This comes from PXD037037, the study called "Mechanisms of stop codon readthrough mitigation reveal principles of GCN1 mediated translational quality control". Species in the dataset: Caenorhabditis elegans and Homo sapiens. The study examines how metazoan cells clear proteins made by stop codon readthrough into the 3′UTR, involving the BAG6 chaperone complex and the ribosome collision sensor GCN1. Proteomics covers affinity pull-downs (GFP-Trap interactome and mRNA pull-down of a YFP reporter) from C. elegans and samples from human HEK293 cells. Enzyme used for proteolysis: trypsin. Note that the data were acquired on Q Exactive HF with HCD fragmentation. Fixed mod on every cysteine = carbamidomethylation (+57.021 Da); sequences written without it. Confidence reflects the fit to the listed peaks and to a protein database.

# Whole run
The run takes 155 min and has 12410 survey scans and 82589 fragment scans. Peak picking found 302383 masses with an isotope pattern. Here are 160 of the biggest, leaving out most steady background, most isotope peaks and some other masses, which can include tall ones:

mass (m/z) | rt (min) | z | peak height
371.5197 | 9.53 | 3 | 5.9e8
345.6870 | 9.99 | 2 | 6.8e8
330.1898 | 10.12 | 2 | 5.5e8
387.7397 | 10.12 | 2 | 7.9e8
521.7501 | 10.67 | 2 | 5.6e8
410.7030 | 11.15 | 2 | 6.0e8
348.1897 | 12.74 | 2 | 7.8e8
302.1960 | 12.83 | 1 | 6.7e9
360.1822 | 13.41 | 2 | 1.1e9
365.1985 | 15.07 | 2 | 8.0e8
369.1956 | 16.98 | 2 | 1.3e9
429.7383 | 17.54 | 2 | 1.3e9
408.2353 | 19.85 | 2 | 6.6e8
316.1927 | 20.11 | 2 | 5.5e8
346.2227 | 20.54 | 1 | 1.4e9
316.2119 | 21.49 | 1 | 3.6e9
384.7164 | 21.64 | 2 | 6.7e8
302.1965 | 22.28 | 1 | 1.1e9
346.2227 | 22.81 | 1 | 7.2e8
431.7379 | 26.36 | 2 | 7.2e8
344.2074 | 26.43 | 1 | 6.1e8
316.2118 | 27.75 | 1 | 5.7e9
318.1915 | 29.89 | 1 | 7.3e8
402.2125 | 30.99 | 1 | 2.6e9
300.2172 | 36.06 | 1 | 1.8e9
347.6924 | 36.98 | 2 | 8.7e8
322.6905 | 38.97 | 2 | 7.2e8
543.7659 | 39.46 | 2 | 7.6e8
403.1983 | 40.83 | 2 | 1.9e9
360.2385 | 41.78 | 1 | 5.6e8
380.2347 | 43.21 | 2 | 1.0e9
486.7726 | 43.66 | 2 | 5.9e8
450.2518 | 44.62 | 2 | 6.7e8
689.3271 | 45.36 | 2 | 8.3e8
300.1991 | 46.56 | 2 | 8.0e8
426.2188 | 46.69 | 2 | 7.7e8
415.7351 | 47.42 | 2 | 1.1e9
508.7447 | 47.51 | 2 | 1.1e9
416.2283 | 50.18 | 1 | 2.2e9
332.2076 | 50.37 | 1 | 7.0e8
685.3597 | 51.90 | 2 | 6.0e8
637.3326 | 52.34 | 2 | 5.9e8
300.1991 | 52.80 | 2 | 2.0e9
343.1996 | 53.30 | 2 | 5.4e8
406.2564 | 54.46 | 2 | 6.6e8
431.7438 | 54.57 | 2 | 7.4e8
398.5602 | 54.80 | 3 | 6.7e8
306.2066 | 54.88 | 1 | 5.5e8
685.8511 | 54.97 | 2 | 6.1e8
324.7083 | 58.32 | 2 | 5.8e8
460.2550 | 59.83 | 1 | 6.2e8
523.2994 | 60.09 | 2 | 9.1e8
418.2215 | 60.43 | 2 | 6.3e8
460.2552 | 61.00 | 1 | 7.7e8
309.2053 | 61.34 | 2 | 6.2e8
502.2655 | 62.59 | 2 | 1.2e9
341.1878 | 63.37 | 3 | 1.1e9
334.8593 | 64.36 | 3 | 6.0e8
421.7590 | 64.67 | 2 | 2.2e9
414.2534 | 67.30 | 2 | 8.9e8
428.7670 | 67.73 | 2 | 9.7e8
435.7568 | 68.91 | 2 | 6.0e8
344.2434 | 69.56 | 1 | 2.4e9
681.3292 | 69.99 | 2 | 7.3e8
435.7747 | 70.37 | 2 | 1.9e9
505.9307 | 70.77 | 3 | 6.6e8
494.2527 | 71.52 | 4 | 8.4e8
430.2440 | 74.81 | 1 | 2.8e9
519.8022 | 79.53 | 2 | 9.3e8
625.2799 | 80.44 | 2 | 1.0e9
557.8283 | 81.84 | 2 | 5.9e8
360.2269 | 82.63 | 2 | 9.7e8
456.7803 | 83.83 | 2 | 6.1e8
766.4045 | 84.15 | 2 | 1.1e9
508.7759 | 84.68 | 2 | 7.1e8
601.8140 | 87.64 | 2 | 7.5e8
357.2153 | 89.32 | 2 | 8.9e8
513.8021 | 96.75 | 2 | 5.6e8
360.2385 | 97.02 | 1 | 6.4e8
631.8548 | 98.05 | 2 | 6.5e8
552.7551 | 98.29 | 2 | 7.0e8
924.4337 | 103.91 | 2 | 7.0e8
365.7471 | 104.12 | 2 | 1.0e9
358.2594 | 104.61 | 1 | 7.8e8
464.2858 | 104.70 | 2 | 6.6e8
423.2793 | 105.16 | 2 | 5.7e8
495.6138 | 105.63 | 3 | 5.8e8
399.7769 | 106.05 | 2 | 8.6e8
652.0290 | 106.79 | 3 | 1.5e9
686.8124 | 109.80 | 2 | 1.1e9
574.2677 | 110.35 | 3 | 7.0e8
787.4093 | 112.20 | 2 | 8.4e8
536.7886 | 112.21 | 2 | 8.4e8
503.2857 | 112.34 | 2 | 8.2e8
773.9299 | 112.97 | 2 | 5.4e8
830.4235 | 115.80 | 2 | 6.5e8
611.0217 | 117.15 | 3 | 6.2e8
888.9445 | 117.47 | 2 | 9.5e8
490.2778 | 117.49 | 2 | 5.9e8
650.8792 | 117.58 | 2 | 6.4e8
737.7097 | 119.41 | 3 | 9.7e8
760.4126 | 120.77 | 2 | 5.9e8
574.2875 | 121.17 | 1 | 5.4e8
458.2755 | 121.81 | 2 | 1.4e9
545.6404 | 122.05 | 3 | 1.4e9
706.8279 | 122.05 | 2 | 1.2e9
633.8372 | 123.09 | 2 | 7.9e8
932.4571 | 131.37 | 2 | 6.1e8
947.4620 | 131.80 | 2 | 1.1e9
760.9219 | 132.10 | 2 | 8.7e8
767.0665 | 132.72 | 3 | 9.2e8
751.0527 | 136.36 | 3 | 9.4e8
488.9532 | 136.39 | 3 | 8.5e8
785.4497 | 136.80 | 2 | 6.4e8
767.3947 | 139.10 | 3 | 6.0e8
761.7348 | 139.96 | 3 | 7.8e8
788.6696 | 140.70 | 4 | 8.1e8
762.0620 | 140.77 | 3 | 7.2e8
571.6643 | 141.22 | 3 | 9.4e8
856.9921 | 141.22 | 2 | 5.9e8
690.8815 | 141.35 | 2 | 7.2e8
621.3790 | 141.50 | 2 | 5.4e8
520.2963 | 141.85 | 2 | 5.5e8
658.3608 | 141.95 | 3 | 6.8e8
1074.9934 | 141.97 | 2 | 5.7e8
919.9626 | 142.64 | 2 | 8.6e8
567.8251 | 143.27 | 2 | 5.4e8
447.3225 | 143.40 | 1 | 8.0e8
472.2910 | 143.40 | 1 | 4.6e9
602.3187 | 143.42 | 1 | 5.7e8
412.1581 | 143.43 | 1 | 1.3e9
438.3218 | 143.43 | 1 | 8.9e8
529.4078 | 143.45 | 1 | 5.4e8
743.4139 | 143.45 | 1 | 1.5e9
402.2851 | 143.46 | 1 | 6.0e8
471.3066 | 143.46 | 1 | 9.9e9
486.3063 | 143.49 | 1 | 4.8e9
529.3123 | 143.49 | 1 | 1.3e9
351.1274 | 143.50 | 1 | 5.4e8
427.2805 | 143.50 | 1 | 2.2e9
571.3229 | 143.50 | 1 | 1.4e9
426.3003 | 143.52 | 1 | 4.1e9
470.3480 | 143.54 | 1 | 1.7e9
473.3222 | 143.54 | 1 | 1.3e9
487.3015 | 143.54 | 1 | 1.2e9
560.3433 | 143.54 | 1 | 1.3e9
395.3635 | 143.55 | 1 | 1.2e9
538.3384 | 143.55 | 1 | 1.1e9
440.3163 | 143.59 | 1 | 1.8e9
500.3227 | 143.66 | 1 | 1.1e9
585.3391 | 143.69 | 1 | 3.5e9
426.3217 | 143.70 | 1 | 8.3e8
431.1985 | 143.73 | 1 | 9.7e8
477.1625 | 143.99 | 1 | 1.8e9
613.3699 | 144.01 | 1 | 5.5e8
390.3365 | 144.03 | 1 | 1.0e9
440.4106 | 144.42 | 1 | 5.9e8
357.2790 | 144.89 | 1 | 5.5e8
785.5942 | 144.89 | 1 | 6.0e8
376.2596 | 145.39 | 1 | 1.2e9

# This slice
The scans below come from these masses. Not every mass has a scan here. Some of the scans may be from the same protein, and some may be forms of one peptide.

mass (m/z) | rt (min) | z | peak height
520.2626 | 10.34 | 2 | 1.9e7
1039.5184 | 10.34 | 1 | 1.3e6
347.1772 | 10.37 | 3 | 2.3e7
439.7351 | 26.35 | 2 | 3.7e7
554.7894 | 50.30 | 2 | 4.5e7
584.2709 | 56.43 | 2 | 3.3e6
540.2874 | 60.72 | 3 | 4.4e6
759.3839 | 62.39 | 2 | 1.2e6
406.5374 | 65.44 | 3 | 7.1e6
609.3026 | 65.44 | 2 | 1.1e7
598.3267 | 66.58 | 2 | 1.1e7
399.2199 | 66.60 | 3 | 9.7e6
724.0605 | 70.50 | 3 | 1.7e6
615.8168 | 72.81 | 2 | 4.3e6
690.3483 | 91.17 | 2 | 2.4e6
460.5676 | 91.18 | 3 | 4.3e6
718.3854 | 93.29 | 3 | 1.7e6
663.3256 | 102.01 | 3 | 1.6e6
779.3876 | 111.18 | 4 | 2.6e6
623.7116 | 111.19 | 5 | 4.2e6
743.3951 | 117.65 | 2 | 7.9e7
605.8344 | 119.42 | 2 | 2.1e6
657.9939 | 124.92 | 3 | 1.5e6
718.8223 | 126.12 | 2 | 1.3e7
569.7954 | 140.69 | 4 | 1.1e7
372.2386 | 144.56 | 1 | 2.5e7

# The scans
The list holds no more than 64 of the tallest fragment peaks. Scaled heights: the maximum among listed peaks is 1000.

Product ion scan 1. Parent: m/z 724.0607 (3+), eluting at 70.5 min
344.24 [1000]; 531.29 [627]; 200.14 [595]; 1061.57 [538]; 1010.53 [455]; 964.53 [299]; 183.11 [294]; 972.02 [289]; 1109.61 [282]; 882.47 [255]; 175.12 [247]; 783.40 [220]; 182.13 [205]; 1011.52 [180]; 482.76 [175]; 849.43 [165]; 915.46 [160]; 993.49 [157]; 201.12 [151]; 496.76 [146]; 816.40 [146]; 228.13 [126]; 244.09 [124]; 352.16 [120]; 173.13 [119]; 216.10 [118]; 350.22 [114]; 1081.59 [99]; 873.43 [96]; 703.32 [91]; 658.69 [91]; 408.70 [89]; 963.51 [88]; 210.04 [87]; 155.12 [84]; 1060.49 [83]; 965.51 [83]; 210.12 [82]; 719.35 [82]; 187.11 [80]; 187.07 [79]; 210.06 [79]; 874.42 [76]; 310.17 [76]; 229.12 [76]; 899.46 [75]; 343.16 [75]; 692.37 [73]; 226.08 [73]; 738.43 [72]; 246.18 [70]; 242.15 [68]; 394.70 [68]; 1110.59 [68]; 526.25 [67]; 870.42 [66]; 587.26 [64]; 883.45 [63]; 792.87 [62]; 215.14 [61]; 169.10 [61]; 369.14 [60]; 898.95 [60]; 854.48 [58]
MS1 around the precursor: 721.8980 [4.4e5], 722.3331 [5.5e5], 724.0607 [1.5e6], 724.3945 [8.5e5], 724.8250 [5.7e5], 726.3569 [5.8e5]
Labelled peaks: 169.10 int PA; 200.14 a(2); 201.12 int VE-CO; 210.12 b(2)-H2O; 228.13 b(2); 229.12 int VE; 246.18 y(2); 482.76 y(8)^2; 496.76 b(9)-H2O^2; 531.29 y(9)^2; 703.32 int PPEHQN; 719.35 int PEHQNL; 849.43 b(15)^2; 963.51 y(17)-NH3^2; 964.53 y(8); 972.02 y(17)^2; 1010.53 b(9); 1061.57 y(9)
Candidates, best first: {"QVPARVETEVPPEHQNLVK": "90%"}

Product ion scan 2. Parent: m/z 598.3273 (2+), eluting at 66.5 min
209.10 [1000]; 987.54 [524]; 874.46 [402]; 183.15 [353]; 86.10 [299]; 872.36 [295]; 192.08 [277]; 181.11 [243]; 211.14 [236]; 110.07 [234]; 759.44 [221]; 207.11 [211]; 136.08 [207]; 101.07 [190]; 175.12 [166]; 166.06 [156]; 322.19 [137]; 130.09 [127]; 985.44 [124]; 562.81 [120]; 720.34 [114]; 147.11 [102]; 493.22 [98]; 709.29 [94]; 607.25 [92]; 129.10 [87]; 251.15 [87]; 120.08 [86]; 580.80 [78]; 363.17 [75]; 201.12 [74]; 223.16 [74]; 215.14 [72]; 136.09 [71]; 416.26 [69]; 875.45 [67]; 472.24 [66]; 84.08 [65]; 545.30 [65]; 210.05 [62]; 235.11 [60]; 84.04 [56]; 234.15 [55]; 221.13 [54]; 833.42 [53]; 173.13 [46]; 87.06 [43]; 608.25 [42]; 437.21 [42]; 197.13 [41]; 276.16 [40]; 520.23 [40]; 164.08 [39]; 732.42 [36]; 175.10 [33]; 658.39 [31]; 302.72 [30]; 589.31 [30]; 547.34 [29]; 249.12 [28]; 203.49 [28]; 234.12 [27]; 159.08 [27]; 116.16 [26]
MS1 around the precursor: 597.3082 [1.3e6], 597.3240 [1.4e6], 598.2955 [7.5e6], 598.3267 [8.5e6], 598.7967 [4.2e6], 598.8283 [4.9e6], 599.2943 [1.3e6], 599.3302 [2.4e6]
Labelled peaks: 84.04 imm E-H2O; 86.10 imm L/I; 101.07 imm Q; 110.07 imm H; 175.12 y(1); 181.11 a(2); 197.13 int TI-H2O; 209.10 b(2); 215.14 int TI; 223.16 int HL-CO; 251.15 int HL; 322.19 b(3); 416.26 y(3); 437.21 b(4); 472.24 int TIEQ; 545.30 y(4); 562.81 y(9)^2; 589.31 prec-H2O^2; 658.39 y(5); 759.44 y(6); 874.46 y(7); 987.54 y(8)
Candidates, best first: {"AHLDTIEQLR": "99%"}
Another precursor seems to contribute: AYQILSDEEK/2 at m/z 598.30, with 147.11 y(1); 235.11 b(2); 276.16 y(2); 363.17 b(3); 607.25 y(5); 720.34 y(6); 833.42 y(7)

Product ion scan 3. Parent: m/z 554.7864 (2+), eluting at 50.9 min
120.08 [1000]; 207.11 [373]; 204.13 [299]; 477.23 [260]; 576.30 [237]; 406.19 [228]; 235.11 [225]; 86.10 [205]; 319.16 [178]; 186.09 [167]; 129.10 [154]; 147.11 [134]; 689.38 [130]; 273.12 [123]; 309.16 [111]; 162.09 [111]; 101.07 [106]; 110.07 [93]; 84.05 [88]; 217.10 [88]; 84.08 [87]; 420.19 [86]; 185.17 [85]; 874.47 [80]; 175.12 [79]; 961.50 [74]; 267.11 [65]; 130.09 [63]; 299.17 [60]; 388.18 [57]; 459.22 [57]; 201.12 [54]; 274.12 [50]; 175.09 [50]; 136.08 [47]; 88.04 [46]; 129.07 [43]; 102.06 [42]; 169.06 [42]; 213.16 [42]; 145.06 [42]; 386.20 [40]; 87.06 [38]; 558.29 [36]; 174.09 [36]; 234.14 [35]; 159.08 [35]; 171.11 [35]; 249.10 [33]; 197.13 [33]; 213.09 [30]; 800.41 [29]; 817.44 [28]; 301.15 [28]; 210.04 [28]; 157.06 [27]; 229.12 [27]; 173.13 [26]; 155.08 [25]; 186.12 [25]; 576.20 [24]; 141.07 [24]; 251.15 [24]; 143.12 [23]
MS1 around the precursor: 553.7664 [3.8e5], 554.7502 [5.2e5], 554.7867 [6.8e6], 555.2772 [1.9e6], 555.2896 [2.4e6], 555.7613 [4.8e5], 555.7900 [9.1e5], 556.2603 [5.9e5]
Labelled peaks: 84.05 imm Q-NH3; 84.08 imm K-NH3; 86.10 imm L/I; 101.07 imm Q; 120.08 imm F; 129.10 y(1)-H2O; 130.09 y(1)-NH3; 141.07 int AS-H2O; 143.12 int VA-CO; 145.06 int SG; 147.11 y(1); 159.08 int AS; 171.11 int VA; 185.17 int IV-CO; 186.09 int GQ; 186.12 y(2)-H2O; 204.13 y(2); 207.11 a(2); 213.16 int IV; 217.10 b(2)-H2O; 235.11 b(2); 273.12 int SGQ; 274.12 b(3)-H2O; 299.17 int GQI; 301.15 y(3)-H2O; 319.16 y(3); 386.20 int SGQI; 388.18 y(4)-H2O; 406.19 y(4); 420.19 b(4); 459.22 y(5)-H2O; 477.23 y(5); 558.29 y(6)-H2O; 576.30 y(6); 689.38 y(7); 800.41 y(8)-NH3; 817.44 y(8); 874.47 y(9); 961.50 y(10)
Candidates, best first: {"FSGQIVASN(deam)GK": "99%"}

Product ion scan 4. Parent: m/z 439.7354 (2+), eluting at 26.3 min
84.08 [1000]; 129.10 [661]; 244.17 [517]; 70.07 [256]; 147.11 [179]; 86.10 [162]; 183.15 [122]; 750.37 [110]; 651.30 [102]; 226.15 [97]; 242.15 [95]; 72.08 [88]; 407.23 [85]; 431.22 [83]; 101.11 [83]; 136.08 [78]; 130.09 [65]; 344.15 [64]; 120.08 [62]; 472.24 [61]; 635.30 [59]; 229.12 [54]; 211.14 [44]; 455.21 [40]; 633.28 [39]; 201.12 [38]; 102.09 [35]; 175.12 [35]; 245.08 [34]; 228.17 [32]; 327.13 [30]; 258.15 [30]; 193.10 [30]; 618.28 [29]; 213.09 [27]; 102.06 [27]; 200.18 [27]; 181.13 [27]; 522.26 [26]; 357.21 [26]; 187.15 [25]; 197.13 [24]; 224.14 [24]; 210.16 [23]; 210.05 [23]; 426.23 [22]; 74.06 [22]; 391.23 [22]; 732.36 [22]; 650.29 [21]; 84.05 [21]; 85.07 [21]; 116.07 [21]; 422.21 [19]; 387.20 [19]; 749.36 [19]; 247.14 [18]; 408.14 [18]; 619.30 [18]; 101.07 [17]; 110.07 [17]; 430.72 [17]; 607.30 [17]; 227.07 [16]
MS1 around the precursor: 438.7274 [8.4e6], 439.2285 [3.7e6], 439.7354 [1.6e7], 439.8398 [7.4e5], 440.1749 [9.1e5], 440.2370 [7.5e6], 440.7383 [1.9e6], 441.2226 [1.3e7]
Labelled peaks: 72.08 imm V; 84.05 imm E-H2O; 84.08 imm K-NH3; 86.10 imm L/I; 101.11 a(1); 102.06 imm E; 129.10 y(1)-H2O; 130.09 y(1)-NH3; 147.11 y(1); 200.18 a(2); 210.16 b(2)-H2O; 211.14 b(2)-NH3; 228.17 b(2); 344.15 int VDE; 407.23 y(3); 430.72 prec-H2O^2; 431.22 prec-NH3^2; 455.21 b(4)-NH3; 472.24 b(4); 633.28 y(5)-H2O; 651.30 y(5); 732.36 b(6); 750.37 y(6)
Candidates, best first: {"KVDEIM(ox)K": "60%"}

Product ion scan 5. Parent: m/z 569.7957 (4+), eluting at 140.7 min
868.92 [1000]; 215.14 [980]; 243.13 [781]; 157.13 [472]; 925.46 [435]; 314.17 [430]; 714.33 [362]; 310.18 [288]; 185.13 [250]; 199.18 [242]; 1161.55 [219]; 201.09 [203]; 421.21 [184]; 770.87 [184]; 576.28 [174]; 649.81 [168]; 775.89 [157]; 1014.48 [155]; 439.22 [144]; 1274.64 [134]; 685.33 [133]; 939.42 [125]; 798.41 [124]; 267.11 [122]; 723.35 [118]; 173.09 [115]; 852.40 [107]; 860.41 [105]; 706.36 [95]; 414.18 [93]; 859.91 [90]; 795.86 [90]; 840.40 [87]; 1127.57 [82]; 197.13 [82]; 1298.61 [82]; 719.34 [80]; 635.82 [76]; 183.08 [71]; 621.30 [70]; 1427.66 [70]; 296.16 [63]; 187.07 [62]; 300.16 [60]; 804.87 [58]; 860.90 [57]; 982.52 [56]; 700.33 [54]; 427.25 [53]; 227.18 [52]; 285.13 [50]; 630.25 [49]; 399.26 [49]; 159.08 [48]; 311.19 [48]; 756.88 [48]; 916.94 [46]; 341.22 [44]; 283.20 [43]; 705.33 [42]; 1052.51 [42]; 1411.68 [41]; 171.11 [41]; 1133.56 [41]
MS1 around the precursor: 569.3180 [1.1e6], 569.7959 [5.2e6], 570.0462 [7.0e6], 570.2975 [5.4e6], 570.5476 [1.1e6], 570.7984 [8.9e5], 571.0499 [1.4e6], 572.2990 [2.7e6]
Labelled peaks: 157.13 int AL-CO; 159.08 int GE-CO; 171.11 int IG; 173.09 int EA-CO; 183.08 int EA-H2O; 185.13 int AL; 187.07 int GE; 199.18 int LI-CO; 201.09 int EA; 215.14 a(2); 227.18 int LI; 243.13 b(2); 267.11 int HE; 285.13 int FH; 296.16 b(3)-H2O; 300.16 int IGE; 310.18 y(2); 314.17 b(3); 399.26 a(4); 414.18 int EFH; 421.21 y(3)-H2O; 427.25 b(4); 439.22 y(3); 576.28 y(4); 705.33 y(5)-H2O; 719.34 y(11)^2; 723.35 y(5); 775.89 y(12)^2; 840.40 y(13)^2; 859.91 y(14)-H2O^2; 860.41 y(14)-H2O^2 isotope; 868.92 y(14)^2; 916.94 y(15)-NH3^2; 925.46 y(15)^2; 939.42 y(7); 1052.51 y(8)
Candidates, best first: {"LEALIGELNRDISEFHEYK": "99%"}

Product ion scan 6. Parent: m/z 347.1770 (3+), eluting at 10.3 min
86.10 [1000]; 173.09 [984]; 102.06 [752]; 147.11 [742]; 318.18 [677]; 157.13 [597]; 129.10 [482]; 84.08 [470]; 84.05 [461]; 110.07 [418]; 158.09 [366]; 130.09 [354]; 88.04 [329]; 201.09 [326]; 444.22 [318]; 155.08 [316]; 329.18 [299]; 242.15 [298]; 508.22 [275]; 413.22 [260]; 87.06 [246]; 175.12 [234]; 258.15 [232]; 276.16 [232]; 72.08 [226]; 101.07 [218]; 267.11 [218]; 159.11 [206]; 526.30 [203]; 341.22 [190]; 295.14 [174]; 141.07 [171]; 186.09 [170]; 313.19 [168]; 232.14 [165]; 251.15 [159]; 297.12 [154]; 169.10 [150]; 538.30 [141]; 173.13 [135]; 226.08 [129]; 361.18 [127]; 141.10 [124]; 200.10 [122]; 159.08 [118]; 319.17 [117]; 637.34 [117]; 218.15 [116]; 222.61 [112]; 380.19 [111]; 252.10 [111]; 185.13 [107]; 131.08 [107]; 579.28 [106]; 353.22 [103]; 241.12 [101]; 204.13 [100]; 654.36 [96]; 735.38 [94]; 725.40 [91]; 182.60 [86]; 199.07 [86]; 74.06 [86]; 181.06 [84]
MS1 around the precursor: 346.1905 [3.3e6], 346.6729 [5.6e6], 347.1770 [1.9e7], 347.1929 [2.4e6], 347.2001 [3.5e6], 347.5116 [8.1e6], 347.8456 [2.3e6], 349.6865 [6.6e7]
Labelled peaks: 74.06 y(1)^2; 84.05 imm E-H2O; 84.08 imm K-NH3; 86.10 imm L/I; 87.06 imm N; 101.07 imm Q; 102.06 imm E; 110.07 imm H; 129.10 y(1)-H2O; 130.09 y(1)-NH3; 147.11 y(1); 173.09 a(2); 201.09 b(2); 258.15 y(2)-H2O; 276.16 y(2); 297.12 b(3)-H2O; 313.19 int AQL; 319.17 y(5)-NH3^2; 380.19 int LHE; 413.22 y(3); 526.30 y(4); 637.34 y(5)-NH3; 654.36 y(5); 725.40 y(6)
Candidates, best first: {"AENAQLHEK": "99%"}

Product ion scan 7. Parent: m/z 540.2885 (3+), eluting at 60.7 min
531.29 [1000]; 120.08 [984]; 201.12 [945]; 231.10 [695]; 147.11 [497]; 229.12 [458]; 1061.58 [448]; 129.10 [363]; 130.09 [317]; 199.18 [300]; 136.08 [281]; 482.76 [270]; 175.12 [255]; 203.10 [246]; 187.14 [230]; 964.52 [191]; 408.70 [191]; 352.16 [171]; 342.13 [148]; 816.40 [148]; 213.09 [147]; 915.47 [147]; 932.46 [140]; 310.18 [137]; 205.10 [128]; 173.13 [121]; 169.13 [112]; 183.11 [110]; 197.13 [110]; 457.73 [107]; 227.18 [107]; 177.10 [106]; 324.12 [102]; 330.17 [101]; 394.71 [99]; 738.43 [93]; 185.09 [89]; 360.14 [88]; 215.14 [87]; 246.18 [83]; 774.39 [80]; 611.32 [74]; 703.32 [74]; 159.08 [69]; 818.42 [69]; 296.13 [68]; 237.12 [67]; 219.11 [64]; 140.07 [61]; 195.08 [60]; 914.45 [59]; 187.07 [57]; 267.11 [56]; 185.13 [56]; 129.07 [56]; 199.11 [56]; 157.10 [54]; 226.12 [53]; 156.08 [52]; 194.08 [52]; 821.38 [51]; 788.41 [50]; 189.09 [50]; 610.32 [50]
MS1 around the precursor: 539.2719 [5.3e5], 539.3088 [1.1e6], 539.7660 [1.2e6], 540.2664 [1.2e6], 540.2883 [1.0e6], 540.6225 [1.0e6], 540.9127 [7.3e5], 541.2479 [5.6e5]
Against scan 1, this peptide measures about 551.32 Da lighter. Recurring here: scan 1's y(2), y(8), y(8)^2, y(9) and y(9)^2.
Labelled peaks: 129.10 y(1)-H2O; 130.09 y(1)-NH3; 147.11 y(1); 201.12 a(2); 229.12 b(2); 246.18 y(2); 330.17 b(3); 342.13 int ETE-H2O; 360.14 int ETE; 482.76 y(8)^2; 531.29 y(9)^2; 703.32 int PPEHQN; 738.43 y(6); 964.52 y(8); 1061.58 y(9)
Candidates, best first: {"VETEVPPEHQNLVK": "99%"}

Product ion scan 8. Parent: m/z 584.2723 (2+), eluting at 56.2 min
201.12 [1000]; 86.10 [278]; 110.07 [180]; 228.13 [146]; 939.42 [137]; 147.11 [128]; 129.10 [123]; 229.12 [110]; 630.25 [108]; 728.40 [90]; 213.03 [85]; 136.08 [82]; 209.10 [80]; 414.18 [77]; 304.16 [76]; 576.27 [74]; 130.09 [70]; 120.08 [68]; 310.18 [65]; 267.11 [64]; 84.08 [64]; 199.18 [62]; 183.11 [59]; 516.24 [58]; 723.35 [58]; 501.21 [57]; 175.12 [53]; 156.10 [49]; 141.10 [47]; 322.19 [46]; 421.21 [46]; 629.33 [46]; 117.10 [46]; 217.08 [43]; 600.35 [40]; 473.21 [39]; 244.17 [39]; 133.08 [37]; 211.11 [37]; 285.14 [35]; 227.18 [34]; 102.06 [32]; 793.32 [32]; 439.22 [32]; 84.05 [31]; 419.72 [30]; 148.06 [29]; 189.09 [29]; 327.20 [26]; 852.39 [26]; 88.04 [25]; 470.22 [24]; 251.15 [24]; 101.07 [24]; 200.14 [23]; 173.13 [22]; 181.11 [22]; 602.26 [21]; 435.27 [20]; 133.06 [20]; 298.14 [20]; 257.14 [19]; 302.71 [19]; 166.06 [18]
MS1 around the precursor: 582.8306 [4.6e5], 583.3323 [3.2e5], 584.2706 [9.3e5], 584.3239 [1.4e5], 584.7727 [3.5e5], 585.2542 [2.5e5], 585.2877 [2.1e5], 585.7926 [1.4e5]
Against scan 5, this peptide measures about 1108.62 Da lighter. Recurring here: that scan's y(2), y(3), y(4), y(5) and y(7).
Labelled peaks: 84.05 imm E-H2O; 84.08 imm K-NH3; 86.10 imm L/I; 88.04 a(1); 102.06 imm E; 110.07 imm H; 120.08 imm F; 129.10 y(1)-H2O; 130.09 y(1)-NH3; 136.08 imm Y; 147.11 y(1); 189.09 int SE-CO; 201.12 a(2); 211.11 b(2)-H2O; 217.08 int SE; 229.12 b(2); 257.14 int FH-CO; 267.11 int HE; 285.14 int FH; 298.14 b(3)-H2O; 310.18 y(2); 414.18 int EFH; 421.21 y(3)-H2O; 439.22 y(3); 470.22 y(7)^2; 501.21 int SEFH; 576.27 y(4); 723.35 y(5); 852.39 y(6); 939.42 y(7)
Candidates, best first: {"DISEFHEYK": "99%"}

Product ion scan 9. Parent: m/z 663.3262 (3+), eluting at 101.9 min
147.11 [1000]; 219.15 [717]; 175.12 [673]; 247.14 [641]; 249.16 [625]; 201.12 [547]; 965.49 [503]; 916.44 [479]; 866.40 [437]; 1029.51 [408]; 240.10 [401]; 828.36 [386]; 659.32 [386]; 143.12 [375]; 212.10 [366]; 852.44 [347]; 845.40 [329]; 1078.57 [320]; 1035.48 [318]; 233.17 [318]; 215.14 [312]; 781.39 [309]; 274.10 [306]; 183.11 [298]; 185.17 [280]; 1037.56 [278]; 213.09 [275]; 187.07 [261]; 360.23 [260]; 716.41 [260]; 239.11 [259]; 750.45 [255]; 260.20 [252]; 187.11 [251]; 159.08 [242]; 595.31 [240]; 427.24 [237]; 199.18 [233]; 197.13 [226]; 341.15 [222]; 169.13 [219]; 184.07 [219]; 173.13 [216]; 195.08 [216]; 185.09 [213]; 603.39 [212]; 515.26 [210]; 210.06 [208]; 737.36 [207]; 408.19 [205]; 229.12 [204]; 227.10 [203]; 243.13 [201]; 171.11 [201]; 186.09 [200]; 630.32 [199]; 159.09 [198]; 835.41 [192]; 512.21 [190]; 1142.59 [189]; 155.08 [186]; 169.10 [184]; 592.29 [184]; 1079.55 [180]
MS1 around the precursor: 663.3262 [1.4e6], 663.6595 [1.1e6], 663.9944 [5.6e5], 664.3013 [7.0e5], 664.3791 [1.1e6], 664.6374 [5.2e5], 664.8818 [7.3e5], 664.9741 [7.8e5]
Labelled peaks: 147.11 y(1); 159.09 imm W; 239.11 b(2)-H2O; 240.10 b(2)-NH3; 260.20 y(2); 274.10 int TGD; 341.15 b(3)-NH3; 512.21 b(5)-H2O; 515.26 y(8)^2; 659.32 y(5); 781.39 y(6)-CH4SO; 828.36 b(8)-H2O; 845.40 y(6); 852.44 y(7)-CH4SO; 916.44 y(7); 1029.51 y(8); 1142.59 y(9)
Candidates, best first: {"QQTGDSTQILAWHDM(ox)LK": "90%"}

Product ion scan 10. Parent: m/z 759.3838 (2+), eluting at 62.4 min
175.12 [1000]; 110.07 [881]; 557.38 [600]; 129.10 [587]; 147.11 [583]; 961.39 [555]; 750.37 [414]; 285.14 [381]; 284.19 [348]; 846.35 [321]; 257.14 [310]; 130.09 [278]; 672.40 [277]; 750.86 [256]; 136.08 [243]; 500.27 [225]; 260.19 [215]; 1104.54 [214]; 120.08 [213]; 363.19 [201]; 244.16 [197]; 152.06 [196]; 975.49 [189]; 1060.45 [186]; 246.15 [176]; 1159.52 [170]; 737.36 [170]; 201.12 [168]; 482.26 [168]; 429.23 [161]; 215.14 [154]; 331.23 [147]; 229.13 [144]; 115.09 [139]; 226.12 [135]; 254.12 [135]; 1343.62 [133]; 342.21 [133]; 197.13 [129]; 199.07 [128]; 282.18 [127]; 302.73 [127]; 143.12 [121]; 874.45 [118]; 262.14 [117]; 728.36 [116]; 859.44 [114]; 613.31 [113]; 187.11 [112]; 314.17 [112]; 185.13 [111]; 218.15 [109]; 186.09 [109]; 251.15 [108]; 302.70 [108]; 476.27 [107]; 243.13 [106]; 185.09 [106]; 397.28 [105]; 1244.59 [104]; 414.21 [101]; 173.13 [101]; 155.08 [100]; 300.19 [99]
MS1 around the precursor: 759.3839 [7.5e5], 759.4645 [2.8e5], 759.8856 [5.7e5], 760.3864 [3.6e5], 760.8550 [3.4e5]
Labelled peaks: 175.12 y(1); 229.13 y(2)-NH3; 246.15 y(2); 284.19 int VIA; 314.17 int DVV; 342.21 y(3)-NH3; 414.21 b(3); 557.38 y(5); 672.40 y(6); 750.37 prec-H2O^2; 750.86 prec-NH3^2; 846.35 b(7); 874.45 y(8); 961.39 b(8); 975.49 y(9); 1060.45 b(9); 1104.54 y(10); 1159.52 b(10); 1343.62 b(12)
Candidates, best first: {"(ac)-TNRETSDDVVIAR": "99%"}

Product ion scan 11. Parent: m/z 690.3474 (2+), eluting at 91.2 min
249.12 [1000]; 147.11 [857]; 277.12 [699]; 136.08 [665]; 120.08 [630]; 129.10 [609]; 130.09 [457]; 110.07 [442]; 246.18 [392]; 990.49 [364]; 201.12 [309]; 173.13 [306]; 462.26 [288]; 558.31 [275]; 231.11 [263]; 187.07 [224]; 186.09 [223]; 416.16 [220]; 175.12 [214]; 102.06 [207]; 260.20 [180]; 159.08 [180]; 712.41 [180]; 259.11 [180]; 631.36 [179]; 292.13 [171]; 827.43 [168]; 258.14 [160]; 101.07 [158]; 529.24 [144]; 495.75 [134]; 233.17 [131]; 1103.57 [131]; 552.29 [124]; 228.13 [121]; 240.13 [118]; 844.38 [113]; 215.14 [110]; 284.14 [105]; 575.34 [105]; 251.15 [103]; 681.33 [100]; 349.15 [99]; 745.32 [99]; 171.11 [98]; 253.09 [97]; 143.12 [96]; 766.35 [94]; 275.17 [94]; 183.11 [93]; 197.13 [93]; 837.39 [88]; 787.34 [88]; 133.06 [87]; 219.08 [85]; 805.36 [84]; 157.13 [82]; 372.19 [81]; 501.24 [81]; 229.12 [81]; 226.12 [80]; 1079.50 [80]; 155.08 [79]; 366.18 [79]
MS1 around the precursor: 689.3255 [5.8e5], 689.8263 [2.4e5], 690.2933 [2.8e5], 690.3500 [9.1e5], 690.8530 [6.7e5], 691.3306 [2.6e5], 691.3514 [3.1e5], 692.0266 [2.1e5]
Labelled peaks: 102.06 a(1); 110.07 imm H; 120.08 imm F; 129.10 y(1)-H2O; 130.09 y(1)-NH3; 136.08 imm Y; 147.11 y(1); 173.13 int IS-CO; 183.11 int IS-H2O; 201.12 int IS; 229.12 int EV; 246.18 y(2); 249.12 a(2); 251.15 int HI; 253.09 int DH; 259.11 b(2)-H2O; 277.12 b(2); 366.18 int DHI; 372.19 b(3)-H2O; 416.16 int YDH; 462.26 y(4); 495.75 y(8)^2; 529.24 int IYDH; 552.29 y(9)^2; 558.31 y(5)-NH3; 575.34 y(5); 681.33 prec-H2O^2; 712.41 y(6); 787.34 b(6)-H2O; 805.36 b(6); 827.43 y(7); 990.49 y(8); 1103.57 y(9)
Candidates, best first: {"EFIYDHISEVK": "99%"}

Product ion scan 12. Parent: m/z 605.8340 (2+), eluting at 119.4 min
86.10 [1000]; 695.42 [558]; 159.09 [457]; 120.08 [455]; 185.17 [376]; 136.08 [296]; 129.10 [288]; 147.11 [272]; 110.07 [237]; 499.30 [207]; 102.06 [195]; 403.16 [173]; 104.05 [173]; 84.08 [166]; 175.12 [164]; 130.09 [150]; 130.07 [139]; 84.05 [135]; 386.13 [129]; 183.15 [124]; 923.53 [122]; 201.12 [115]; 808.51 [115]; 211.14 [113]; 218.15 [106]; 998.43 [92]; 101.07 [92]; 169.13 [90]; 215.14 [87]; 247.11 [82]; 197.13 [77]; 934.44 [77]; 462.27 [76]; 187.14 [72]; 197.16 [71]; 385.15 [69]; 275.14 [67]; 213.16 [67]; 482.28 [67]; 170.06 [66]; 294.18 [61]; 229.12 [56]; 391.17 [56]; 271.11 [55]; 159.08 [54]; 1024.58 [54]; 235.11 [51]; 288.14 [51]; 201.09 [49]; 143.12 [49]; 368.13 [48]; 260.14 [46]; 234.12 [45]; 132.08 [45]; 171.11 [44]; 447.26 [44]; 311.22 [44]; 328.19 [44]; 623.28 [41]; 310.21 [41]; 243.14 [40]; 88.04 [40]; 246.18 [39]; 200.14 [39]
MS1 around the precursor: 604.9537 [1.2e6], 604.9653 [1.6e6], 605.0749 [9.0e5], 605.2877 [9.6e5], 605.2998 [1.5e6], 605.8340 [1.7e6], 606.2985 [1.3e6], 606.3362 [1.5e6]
Labelled peaks: 86.10 imm L/I; 88.04 imm D; 159.09 imm W; 175.12 y(1); 260.14 a(2); 288.14 b(2); 294.18 int PVP; 310.21 int LPV; 385.15 b(3)-H2O; 403.16 b(3); 462.27 y(8)^2; 482.28 y(4)-NH3; 499.30 y(4); 695.42 y(6); 808.51 y(7); 923.53 y(8); 1024.58 y(9)
Candidates, best first: {"WTDLPVPINR": "99%"}

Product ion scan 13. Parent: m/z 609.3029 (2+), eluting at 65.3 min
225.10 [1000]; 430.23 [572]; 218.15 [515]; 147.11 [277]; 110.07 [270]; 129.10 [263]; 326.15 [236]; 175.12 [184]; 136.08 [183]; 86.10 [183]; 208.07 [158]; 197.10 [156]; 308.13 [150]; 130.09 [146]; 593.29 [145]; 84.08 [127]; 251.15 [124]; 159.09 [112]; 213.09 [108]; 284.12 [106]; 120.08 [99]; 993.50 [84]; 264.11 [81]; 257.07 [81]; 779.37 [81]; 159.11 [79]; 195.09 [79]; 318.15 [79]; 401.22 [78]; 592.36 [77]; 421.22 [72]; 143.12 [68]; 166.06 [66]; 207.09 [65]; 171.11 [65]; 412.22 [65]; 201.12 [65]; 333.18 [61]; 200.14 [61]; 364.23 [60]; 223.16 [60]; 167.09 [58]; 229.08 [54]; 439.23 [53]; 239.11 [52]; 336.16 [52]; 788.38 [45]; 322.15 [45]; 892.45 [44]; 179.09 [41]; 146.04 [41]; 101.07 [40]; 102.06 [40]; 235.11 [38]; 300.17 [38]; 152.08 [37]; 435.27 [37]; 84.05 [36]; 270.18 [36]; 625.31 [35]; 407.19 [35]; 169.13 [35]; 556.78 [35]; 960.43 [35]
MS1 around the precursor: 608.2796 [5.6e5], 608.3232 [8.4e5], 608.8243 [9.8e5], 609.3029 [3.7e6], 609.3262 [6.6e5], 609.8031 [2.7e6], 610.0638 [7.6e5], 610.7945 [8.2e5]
Labelled peaks: 84.08 imm K-NH3; 86.10 imm L/I; 110.07 imm H; 129.10 y(1)-H2O; 130.09 y(1)-NH3; 136.08 imm Y; 147.11 y(1); 159.09 imm W; 197.10 a(2); 200.14 y(2)-H2O; 201.12 y(2)-NH3; 207.09 b(2)-H2O; 213.09 int PD; 218.15 y(2); 225.10 b(2); 239.11 int HT; 284.12 int PDA; 300.17 int IW; 308.13 b(3)-H2O; 326.15 b(3); 333.18 y(3); 401.22 int TIW; 412.22 y(4)-H2O; 421.22 b(4)-H2O; 430.23 y(4); 439.23 b(4); 556.78 y(9)-H2O^2; 593.29 y(5); 625.31 b(5); 779.37 y(6); 788.38 b(6); 892.45 y(7); 993.50 y(8)
Candidates, best first: {"SHTIWYPDAK": "99%"}

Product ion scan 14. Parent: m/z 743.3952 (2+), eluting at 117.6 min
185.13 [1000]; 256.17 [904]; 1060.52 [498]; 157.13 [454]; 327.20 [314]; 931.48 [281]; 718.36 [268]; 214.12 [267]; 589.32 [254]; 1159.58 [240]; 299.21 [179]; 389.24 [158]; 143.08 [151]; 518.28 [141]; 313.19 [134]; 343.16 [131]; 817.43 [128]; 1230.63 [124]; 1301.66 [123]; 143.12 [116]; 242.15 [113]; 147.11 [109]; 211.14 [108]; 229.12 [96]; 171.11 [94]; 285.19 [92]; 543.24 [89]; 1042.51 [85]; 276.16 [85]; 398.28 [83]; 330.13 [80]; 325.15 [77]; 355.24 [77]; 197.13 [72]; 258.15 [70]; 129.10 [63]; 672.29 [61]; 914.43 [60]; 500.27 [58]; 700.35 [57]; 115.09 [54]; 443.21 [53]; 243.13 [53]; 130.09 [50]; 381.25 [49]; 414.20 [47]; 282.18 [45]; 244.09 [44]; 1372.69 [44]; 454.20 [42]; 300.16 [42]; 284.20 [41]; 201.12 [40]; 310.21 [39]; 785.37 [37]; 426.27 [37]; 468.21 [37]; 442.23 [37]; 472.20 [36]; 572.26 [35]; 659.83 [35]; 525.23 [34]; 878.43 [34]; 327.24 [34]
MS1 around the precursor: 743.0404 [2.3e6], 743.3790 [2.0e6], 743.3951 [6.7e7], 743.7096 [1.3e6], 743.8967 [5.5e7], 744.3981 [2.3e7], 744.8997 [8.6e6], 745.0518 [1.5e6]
Labelled peaks: 115.09 int AA-CO; 129.10 y(1)-H2O; 130.09 y(1)-NH3; 143.08 int AA; 143.12 int AV-CO; 147.11 y(1); 157.13 a(2); 171.11 int AV; 185.13 b(2); 201.12 int VE-CO; 214.12 int NV; 229.12 int VE; 242.15 int AAV; 243.13 int EL; 244.09 int EN; 256.17 b(3); 258.15 y(2)-H2O; 276.16 y(2); 299.21 a(4); 300.16 int AVE; 313.19 int AAAV; 325.15 int VEN-H2O; 327.20 b(4); 330.13 int EAE; 343.16 int VEN; 389.24 y(3); 398.28 a(5); 414.20 int AVEN; 426.27 b(5); 442.23 int VENV; 443.21 int EAEL; 472.20 int ENVE; 500.27 y(4)-H2O; 518.28 y(4); 589.32 y(5); 700.35 y(6)-H2O; 718.36 y(6); 817.43 y(7); 931.48 y(8); 1042.51 y(9)-H2O; 1060.52 y(9); 1159.58 y(10); 1230.63 y(11); 1301.66 y(12); 1372.69 y(13)
Candidates, best first: {"LAAAVENVEAELEK": "99%"}

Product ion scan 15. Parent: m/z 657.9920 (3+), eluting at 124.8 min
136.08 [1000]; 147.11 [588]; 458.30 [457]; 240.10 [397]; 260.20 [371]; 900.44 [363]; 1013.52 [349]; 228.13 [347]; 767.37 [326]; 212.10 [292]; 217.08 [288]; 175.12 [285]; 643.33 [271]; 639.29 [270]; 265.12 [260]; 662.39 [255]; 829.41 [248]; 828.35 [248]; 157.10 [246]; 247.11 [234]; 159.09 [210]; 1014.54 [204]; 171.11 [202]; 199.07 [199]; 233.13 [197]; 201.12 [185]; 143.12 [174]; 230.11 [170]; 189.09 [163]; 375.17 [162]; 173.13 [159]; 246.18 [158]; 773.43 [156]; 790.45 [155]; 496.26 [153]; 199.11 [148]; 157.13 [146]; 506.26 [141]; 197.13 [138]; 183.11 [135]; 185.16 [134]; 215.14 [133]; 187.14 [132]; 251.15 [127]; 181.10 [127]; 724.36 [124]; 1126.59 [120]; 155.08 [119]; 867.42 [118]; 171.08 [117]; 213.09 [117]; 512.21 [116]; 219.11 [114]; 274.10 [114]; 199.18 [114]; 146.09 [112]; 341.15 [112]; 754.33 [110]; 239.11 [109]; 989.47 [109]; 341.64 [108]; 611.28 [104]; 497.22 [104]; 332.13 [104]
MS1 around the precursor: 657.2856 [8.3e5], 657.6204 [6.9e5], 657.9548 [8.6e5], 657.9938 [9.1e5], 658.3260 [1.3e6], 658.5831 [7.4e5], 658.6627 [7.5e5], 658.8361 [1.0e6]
Compared with scan 9, the neutral mass is about 16.00 Da lighter. Shared peaks include that scan's y(1) and y(2). Moved by the same mass: that scan's y(5) to 643.33, y(6) to 829.41, y(7) to 900.44, y(8) to 1013.52, y(9) to 1126.59.
Labelled peaks: 147.11 y(1); 159.09 imm W; 239.11 b(2)-H2O; 240.10 b(2)-NH3; 260.20 y(2); 274.10 int TGD; 341.15 b(3)-NH3; 497.22 int HDML; 506.26 y(4); 512.21 b(5)-H2O; 643.33 y(5); 828.35 b(8)-H2O; 829.41 y(6); 900.44 y(7); 1013.52 y(8); 1126.59 y(9)
Candidates, best first: {"QQTGDSTQILAWHDMLK": "99%"}

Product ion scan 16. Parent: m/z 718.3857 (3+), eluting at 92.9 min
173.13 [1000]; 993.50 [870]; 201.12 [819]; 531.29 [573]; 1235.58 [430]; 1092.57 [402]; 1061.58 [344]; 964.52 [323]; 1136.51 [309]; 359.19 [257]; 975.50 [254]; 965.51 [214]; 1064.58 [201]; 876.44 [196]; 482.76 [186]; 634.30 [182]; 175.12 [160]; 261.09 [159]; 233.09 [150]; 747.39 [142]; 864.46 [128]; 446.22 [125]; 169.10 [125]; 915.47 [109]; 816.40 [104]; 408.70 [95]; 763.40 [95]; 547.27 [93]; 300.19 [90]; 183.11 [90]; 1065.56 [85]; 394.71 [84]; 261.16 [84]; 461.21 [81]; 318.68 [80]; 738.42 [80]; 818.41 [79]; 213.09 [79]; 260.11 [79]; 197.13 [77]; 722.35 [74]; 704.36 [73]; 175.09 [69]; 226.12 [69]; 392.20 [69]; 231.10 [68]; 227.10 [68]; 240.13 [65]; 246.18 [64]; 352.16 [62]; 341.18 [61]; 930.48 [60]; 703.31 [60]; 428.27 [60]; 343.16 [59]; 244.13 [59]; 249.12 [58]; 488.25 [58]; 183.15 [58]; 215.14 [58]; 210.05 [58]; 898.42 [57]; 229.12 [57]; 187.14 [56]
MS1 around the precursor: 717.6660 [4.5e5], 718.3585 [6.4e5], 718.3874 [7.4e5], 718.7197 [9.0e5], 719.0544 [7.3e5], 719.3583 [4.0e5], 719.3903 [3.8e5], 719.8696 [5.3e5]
Relative to scan 1, this peptide measures about 17.02 Da lighter. Recurring here: that scan's y(2), y(8), y(8)^2, y(9) and y(9)^2. Shifted by that mass: scan 1's b(9) to 993.50.
Labelled peaks: 183.11 a(2); 246.18 y(2); 482.76 y(8)^2; 488.25 b(9)-H2O^2; 531.29 y(9)^2; 703.31 int PPEHQN; 738.42 y(6); 763.40 b(7); 864.46 b(8); 964.52 y(8); 965.51 a(9); 975.50 b(9)-H2O; 993.50 b(9); 1061.58 y(9); 1064.58 a(10); 1092.57 b(10)
Candidates, best first: {"(pyro)-QVPARVETEVPPEHQNLVK": "90%"}

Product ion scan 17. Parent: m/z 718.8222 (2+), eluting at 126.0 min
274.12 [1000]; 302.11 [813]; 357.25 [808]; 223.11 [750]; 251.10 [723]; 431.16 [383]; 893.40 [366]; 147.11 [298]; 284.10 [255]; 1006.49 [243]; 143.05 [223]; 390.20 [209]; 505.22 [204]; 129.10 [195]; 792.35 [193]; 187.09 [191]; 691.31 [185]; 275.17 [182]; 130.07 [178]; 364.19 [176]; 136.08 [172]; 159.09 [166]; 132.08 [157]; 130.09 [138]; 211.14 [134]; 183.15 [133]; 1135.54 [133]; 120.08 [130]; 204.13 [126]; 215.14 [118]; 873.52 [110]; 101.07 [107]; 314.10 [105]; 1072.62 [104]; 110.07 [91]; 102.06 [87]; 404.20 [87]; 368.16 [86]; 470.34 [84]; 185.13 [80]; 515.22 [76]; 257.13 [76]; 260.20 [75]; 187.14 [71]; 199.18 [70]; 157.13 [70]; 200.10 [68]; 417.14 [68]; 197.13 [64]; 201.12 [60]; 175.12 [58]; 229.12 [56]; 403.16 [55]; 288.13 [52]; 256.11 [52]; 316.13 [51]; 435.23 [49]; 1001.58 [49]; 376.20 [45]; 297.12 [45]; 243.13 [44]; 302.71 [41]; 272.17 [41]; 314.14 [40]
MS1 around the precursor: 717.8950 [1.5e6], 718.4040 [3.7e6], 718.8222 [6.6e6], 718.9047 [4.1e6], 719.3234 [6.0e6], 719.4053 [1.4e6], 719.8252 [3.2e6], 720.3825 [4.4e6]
Labelled peaks: 102.06 imm E; 129.10 y(1)-H2O; 130.09 y(1)-NH3; 147.11 y(1); 159.09 imm W; 187.14 int IT-CO; 197.13 int IT-H2O; 204.13 y(2); 215.14 int IT; 243.13 int EI; 274.12 a(2); 275.17 y(3); 284.10 b(2)-H2O; 288.13 int TW; 302.11 b(2); 316.13 int WE; 390.20 y(4); 403.16 a(3); 417.14 int WDD; 431.16 b(3); 505.22 y(5); 691.31 y(6); 792.35 y(7); 893.40 y(8); 1006.49 y(9); 1135.54 y(10)
Candidates, best first: {"DWEITTWDDAGK": "99%"}

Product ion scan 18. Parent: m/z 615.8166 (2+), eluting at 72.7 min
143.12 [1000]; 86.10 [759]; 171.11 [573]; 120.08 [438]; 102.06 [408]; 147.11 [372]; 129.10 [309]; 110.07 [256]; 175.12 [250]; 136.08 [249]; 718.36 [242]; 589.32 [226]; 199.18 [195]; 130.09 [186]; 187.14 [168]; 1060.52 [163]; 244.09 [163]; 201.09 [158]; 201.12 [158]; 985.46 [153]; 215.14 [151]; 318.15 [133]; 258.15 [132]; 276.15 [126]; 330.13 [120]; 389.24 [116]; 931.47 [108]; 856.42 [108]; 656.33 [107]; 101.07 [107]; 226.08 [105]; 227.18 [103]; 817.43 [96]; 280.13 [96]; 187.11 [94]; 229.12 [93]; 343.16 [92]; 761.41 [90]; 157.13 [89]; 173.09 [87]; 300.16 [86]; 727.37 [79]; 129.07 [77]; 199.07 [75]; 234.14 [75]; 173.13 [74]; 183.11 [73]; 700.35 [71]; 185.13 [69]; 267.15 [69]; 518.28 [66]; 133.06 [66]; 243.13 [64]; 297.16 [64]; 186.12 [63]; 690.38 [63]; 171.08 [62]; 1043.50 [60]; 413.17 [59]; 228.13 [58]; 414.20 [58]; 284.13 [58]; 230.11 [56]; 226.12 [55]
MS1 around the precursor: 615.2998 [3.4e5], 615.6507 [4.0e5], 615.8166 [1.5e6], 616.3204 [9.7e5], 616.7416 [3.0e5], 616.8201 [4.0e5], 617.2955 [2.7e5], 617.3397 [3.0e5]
Relative to scan 14, the neutral mass is about 255.16 Da lighter. Recurring here: that scan's y(2), y(3), y(4), y(5), y(6), y(7), y(8) and y(9). Moved by the same mass: scan 14's b(5) to 171.11 (b(2) here).
Labelled peaks: 86.10 imm L/I; 102.06 imm E; 129.10 y(1)-H2O; 130.09 y(1)-NH3; 143.12 a(2); 147.11 y(1); 171.11 b(2); 173.09 int EA-CO; 201.09 int EA; 201.12 int VE-CO; 215.14 int EL-CO; 226.08 int EN-H2O; 229.12 int VE; 243.13 int EL; 244.09 int EN; 258.15 y(2)-H2O; 276.15 y(2); 300.16 b(3); 330.13 int EAE; 343.16 int VEN; 389.24 y(3); 414.20 b(4); 518.28 y(4); 589.32 y(5); 700.35 y(6)-H2O; 718.36 y(6); 817.43 y(7); 931.47 y(8); 1060.52 y(9)
Candidates, best first: {"AVENVEAELEK": "99%"}

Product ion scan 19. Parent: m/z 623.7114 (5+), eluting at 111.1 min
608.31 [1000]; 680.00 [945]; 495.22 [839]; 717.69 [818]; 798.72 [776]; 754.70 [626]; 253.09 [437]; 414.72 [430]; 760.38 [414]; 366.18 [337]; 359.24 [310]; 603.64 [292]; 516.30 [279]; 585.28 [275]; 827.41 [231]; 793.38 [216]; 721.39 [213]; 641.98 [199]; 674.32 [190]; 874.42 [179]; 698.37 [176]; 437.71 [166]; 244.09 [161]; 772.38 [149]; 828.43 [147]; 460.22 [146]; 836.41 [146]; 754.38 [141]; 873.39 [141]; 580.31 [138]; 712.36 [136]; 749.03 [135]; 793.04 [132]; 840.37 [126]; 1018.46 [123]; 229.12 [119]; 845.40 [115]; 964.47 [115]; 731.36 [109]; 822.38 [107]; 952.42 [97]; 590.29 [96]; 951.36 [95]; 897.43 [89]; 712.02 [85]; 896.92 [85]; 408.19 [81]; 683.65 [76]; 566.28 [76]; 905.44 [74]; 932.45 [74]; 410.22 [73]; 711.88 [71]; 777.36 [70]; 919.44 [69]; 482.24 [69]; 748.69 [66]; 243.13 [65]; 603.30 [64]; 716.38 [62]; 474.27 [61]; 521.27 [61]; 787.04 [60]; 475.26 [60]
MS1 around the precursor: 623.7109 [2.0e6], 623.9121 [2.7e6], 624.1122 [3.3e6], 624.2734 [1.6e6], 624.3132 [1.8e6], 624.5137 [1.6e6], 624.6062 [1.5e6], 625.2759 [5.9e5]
Labelled peaks: 229.12 int ID; 243.13 int LE; 244.09 int DQ; 253.09 b(2); 359.24 y(3); 366.18 b(3); 474.27 y(4); 495.22 b(4); 580.31 a(5); 590.29 b(5)-H2O; 603.64 y(14)^3; 608.31 b(5); 641.98 y(15)^3; 680.00 y(16)^3; 717.69 y(17)^3; 721.39 b(6); 760.38 y(18)^3; 798.72 y(19)^3; 836.41 b(7); 919.44 b(22)^3; 964.47 b(8)
Candidates, best first: {"DHLELIDQLNDEQERRHQEELDALR": "99%"}

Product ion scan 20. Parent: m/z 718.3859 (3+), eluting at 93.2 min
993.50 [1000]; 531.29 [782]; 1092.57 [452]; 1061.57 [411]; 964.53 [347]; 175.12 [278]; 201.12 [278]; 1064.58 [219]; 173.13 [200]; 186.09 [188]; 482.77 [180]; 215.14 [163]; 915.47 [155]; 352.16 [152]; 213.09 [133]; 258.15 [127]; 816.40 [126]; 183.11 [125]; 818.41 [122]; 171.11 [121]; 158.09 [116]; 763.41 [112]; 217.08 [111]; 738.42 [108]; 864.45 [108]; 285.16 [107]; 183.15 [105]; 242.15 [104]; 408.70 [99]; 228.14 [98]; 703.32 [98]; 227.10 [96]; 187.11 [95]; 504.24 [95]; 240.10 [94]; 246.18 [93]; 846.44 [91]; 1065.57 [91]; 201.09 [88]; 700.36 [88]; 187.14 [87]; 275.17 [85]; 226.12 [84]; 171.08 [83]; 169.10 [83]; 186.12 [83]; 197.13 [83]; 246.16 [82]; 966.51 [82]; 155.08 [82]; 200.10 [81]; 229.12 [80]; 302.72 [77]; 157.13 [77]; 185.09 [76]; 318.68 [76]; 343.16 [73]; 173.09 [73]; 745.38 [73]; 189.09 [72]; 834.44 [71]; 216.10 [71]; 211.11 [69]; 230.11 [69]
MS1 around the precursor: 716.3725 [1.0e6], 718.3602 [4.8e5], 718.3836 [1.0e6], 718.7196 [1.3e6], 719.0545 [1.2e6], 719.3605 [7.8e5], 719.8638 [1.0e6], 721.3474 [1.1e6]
The same precursor as scan 16 and at about the same time. The peaks in common include that scan's b(9), b(10), y(2), y(6), y(8), y(8)^2, y(9) and y(9)^2.
Labelled peaks: 169.10 int PA; 183.11 a(2); 197.13 int VP; 201.12 int VE-CO; 211.11 b(2); 227.10 int PE; 228.14 int NL; 229.12 int VE; 246.18 y(2); 482.77 y(8)^2; 531.29 y(9)^2; 703.32 int PPEHQN; 738.42 y(6); 763.41 b(7); 846.44 b(8)-H2O; 864.45 b(8); 964.53 y(8); 993.50 b(9); 1061.57 y(9); 1064.58 a(10); 1092.57 b(10)
Candidates, best first: {"(pyro)-QVPARVETEVPPEHQNLVK": "90%"}

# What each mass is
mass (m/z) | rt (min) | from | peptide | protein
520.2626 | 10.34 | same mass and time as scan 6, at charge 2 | AENAQLHEK | tcc-1
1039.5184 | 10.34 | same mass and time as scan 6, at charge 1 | AENAQLHEK | tcc-1
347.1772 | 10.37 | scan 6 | AENAQLHEK | tcc-1
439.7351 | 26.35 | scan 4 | KVDEIM(ox)K (uncertain) | -
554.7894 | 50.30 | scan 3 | FSGQIVASN(deam)GK | Secreted protein (Q23642)
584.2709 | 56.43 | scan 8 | DISEFHEYK | tcc-1
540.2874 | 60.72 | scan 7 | VETEVPPEHQNLVK | TLC domain-containing protein (Q9N5G9)
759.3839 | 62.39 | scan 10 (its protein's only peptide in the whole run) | (ac)-TNRETSDDVVIAR | cyk-7 (rests on one peptide)
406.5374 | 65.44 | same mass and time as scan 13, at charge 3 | SHTIWYPDAK | gas-1
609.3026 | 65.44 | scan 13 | SHTIWYPDAK | gas-1
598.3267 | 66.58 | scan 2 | AHLDTIEQLR | tcc-1
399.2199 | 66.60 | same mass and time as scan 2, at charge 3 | AHLDTIEQLR | tcc-1
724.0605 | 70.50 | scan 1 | QVPARVETEVPPEHQNLVK | TLC domain-containing protein (Q9N5G9)
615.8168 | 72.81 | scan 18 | AVENVEAELEK | tcc-1
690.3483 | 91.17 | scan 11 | EFIYDHISEVK | haao-1
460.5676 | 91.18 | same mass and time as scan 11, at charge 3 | EFIYDHISEVK | haao-1
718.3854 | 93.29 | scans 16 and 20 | (pyro)-QVPARVETEVPPEHQNLVK | TLC domain-containing protein (Q9N5G9)
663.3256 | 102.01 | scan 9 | QQTGDSTQILAWHDM(ox)LK | hex-2
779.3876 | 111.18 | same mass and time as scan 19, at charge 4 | DHLELIDQLNDEQERRHQEELDALR | tcc-1
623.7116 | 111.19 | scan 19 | DHLELIDQLNDEQERRHQEELDALR | tcc-1
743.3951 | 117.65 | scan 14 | LAAAVENVEAELEK | tcc-1
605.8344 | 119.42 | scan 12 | WTDLPVPINR | haao-1
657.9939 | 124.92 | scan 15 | QQTGDSTQILAWHDMLK | hex-2
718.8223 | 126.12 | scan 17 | DWEITTWDDAGK | Secreted protein (Q23642)
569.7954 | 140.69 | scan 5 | LEALIGELNRDISEFHEYK | tcc-1
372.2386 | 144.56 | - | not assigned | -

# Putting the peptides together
- Scans 1, 7, 16 and 20: 2 peptides of TLC domain-containing protein (CELE_K12H6.6, Q9N5G9). These scans cover residues 277-295 of its 309 residues.
- Scans 2, 5, 6, 8, 14, 18 and 19: 7 peptides of Ribosome-binding protein 1 (tcc-1, Q9GRZ9). These scans cover residues 341-354, 409-427, 443-452, 523-531 and 648-672 of its 676 residues.
- Scans 3 and 17: 2 peptides of Secreted protein (CELE_ZK856.7, Q23642). These scans cover residues 31-41 and 68-79 of its 121 residues.
- Scans 11 and 12: 2 peptides of 3-hydroxyanthranilate 3,4-dioxygenase (haao-1, Q19341). These scans cover residues 176-185 and 187-197 of its 281 residues.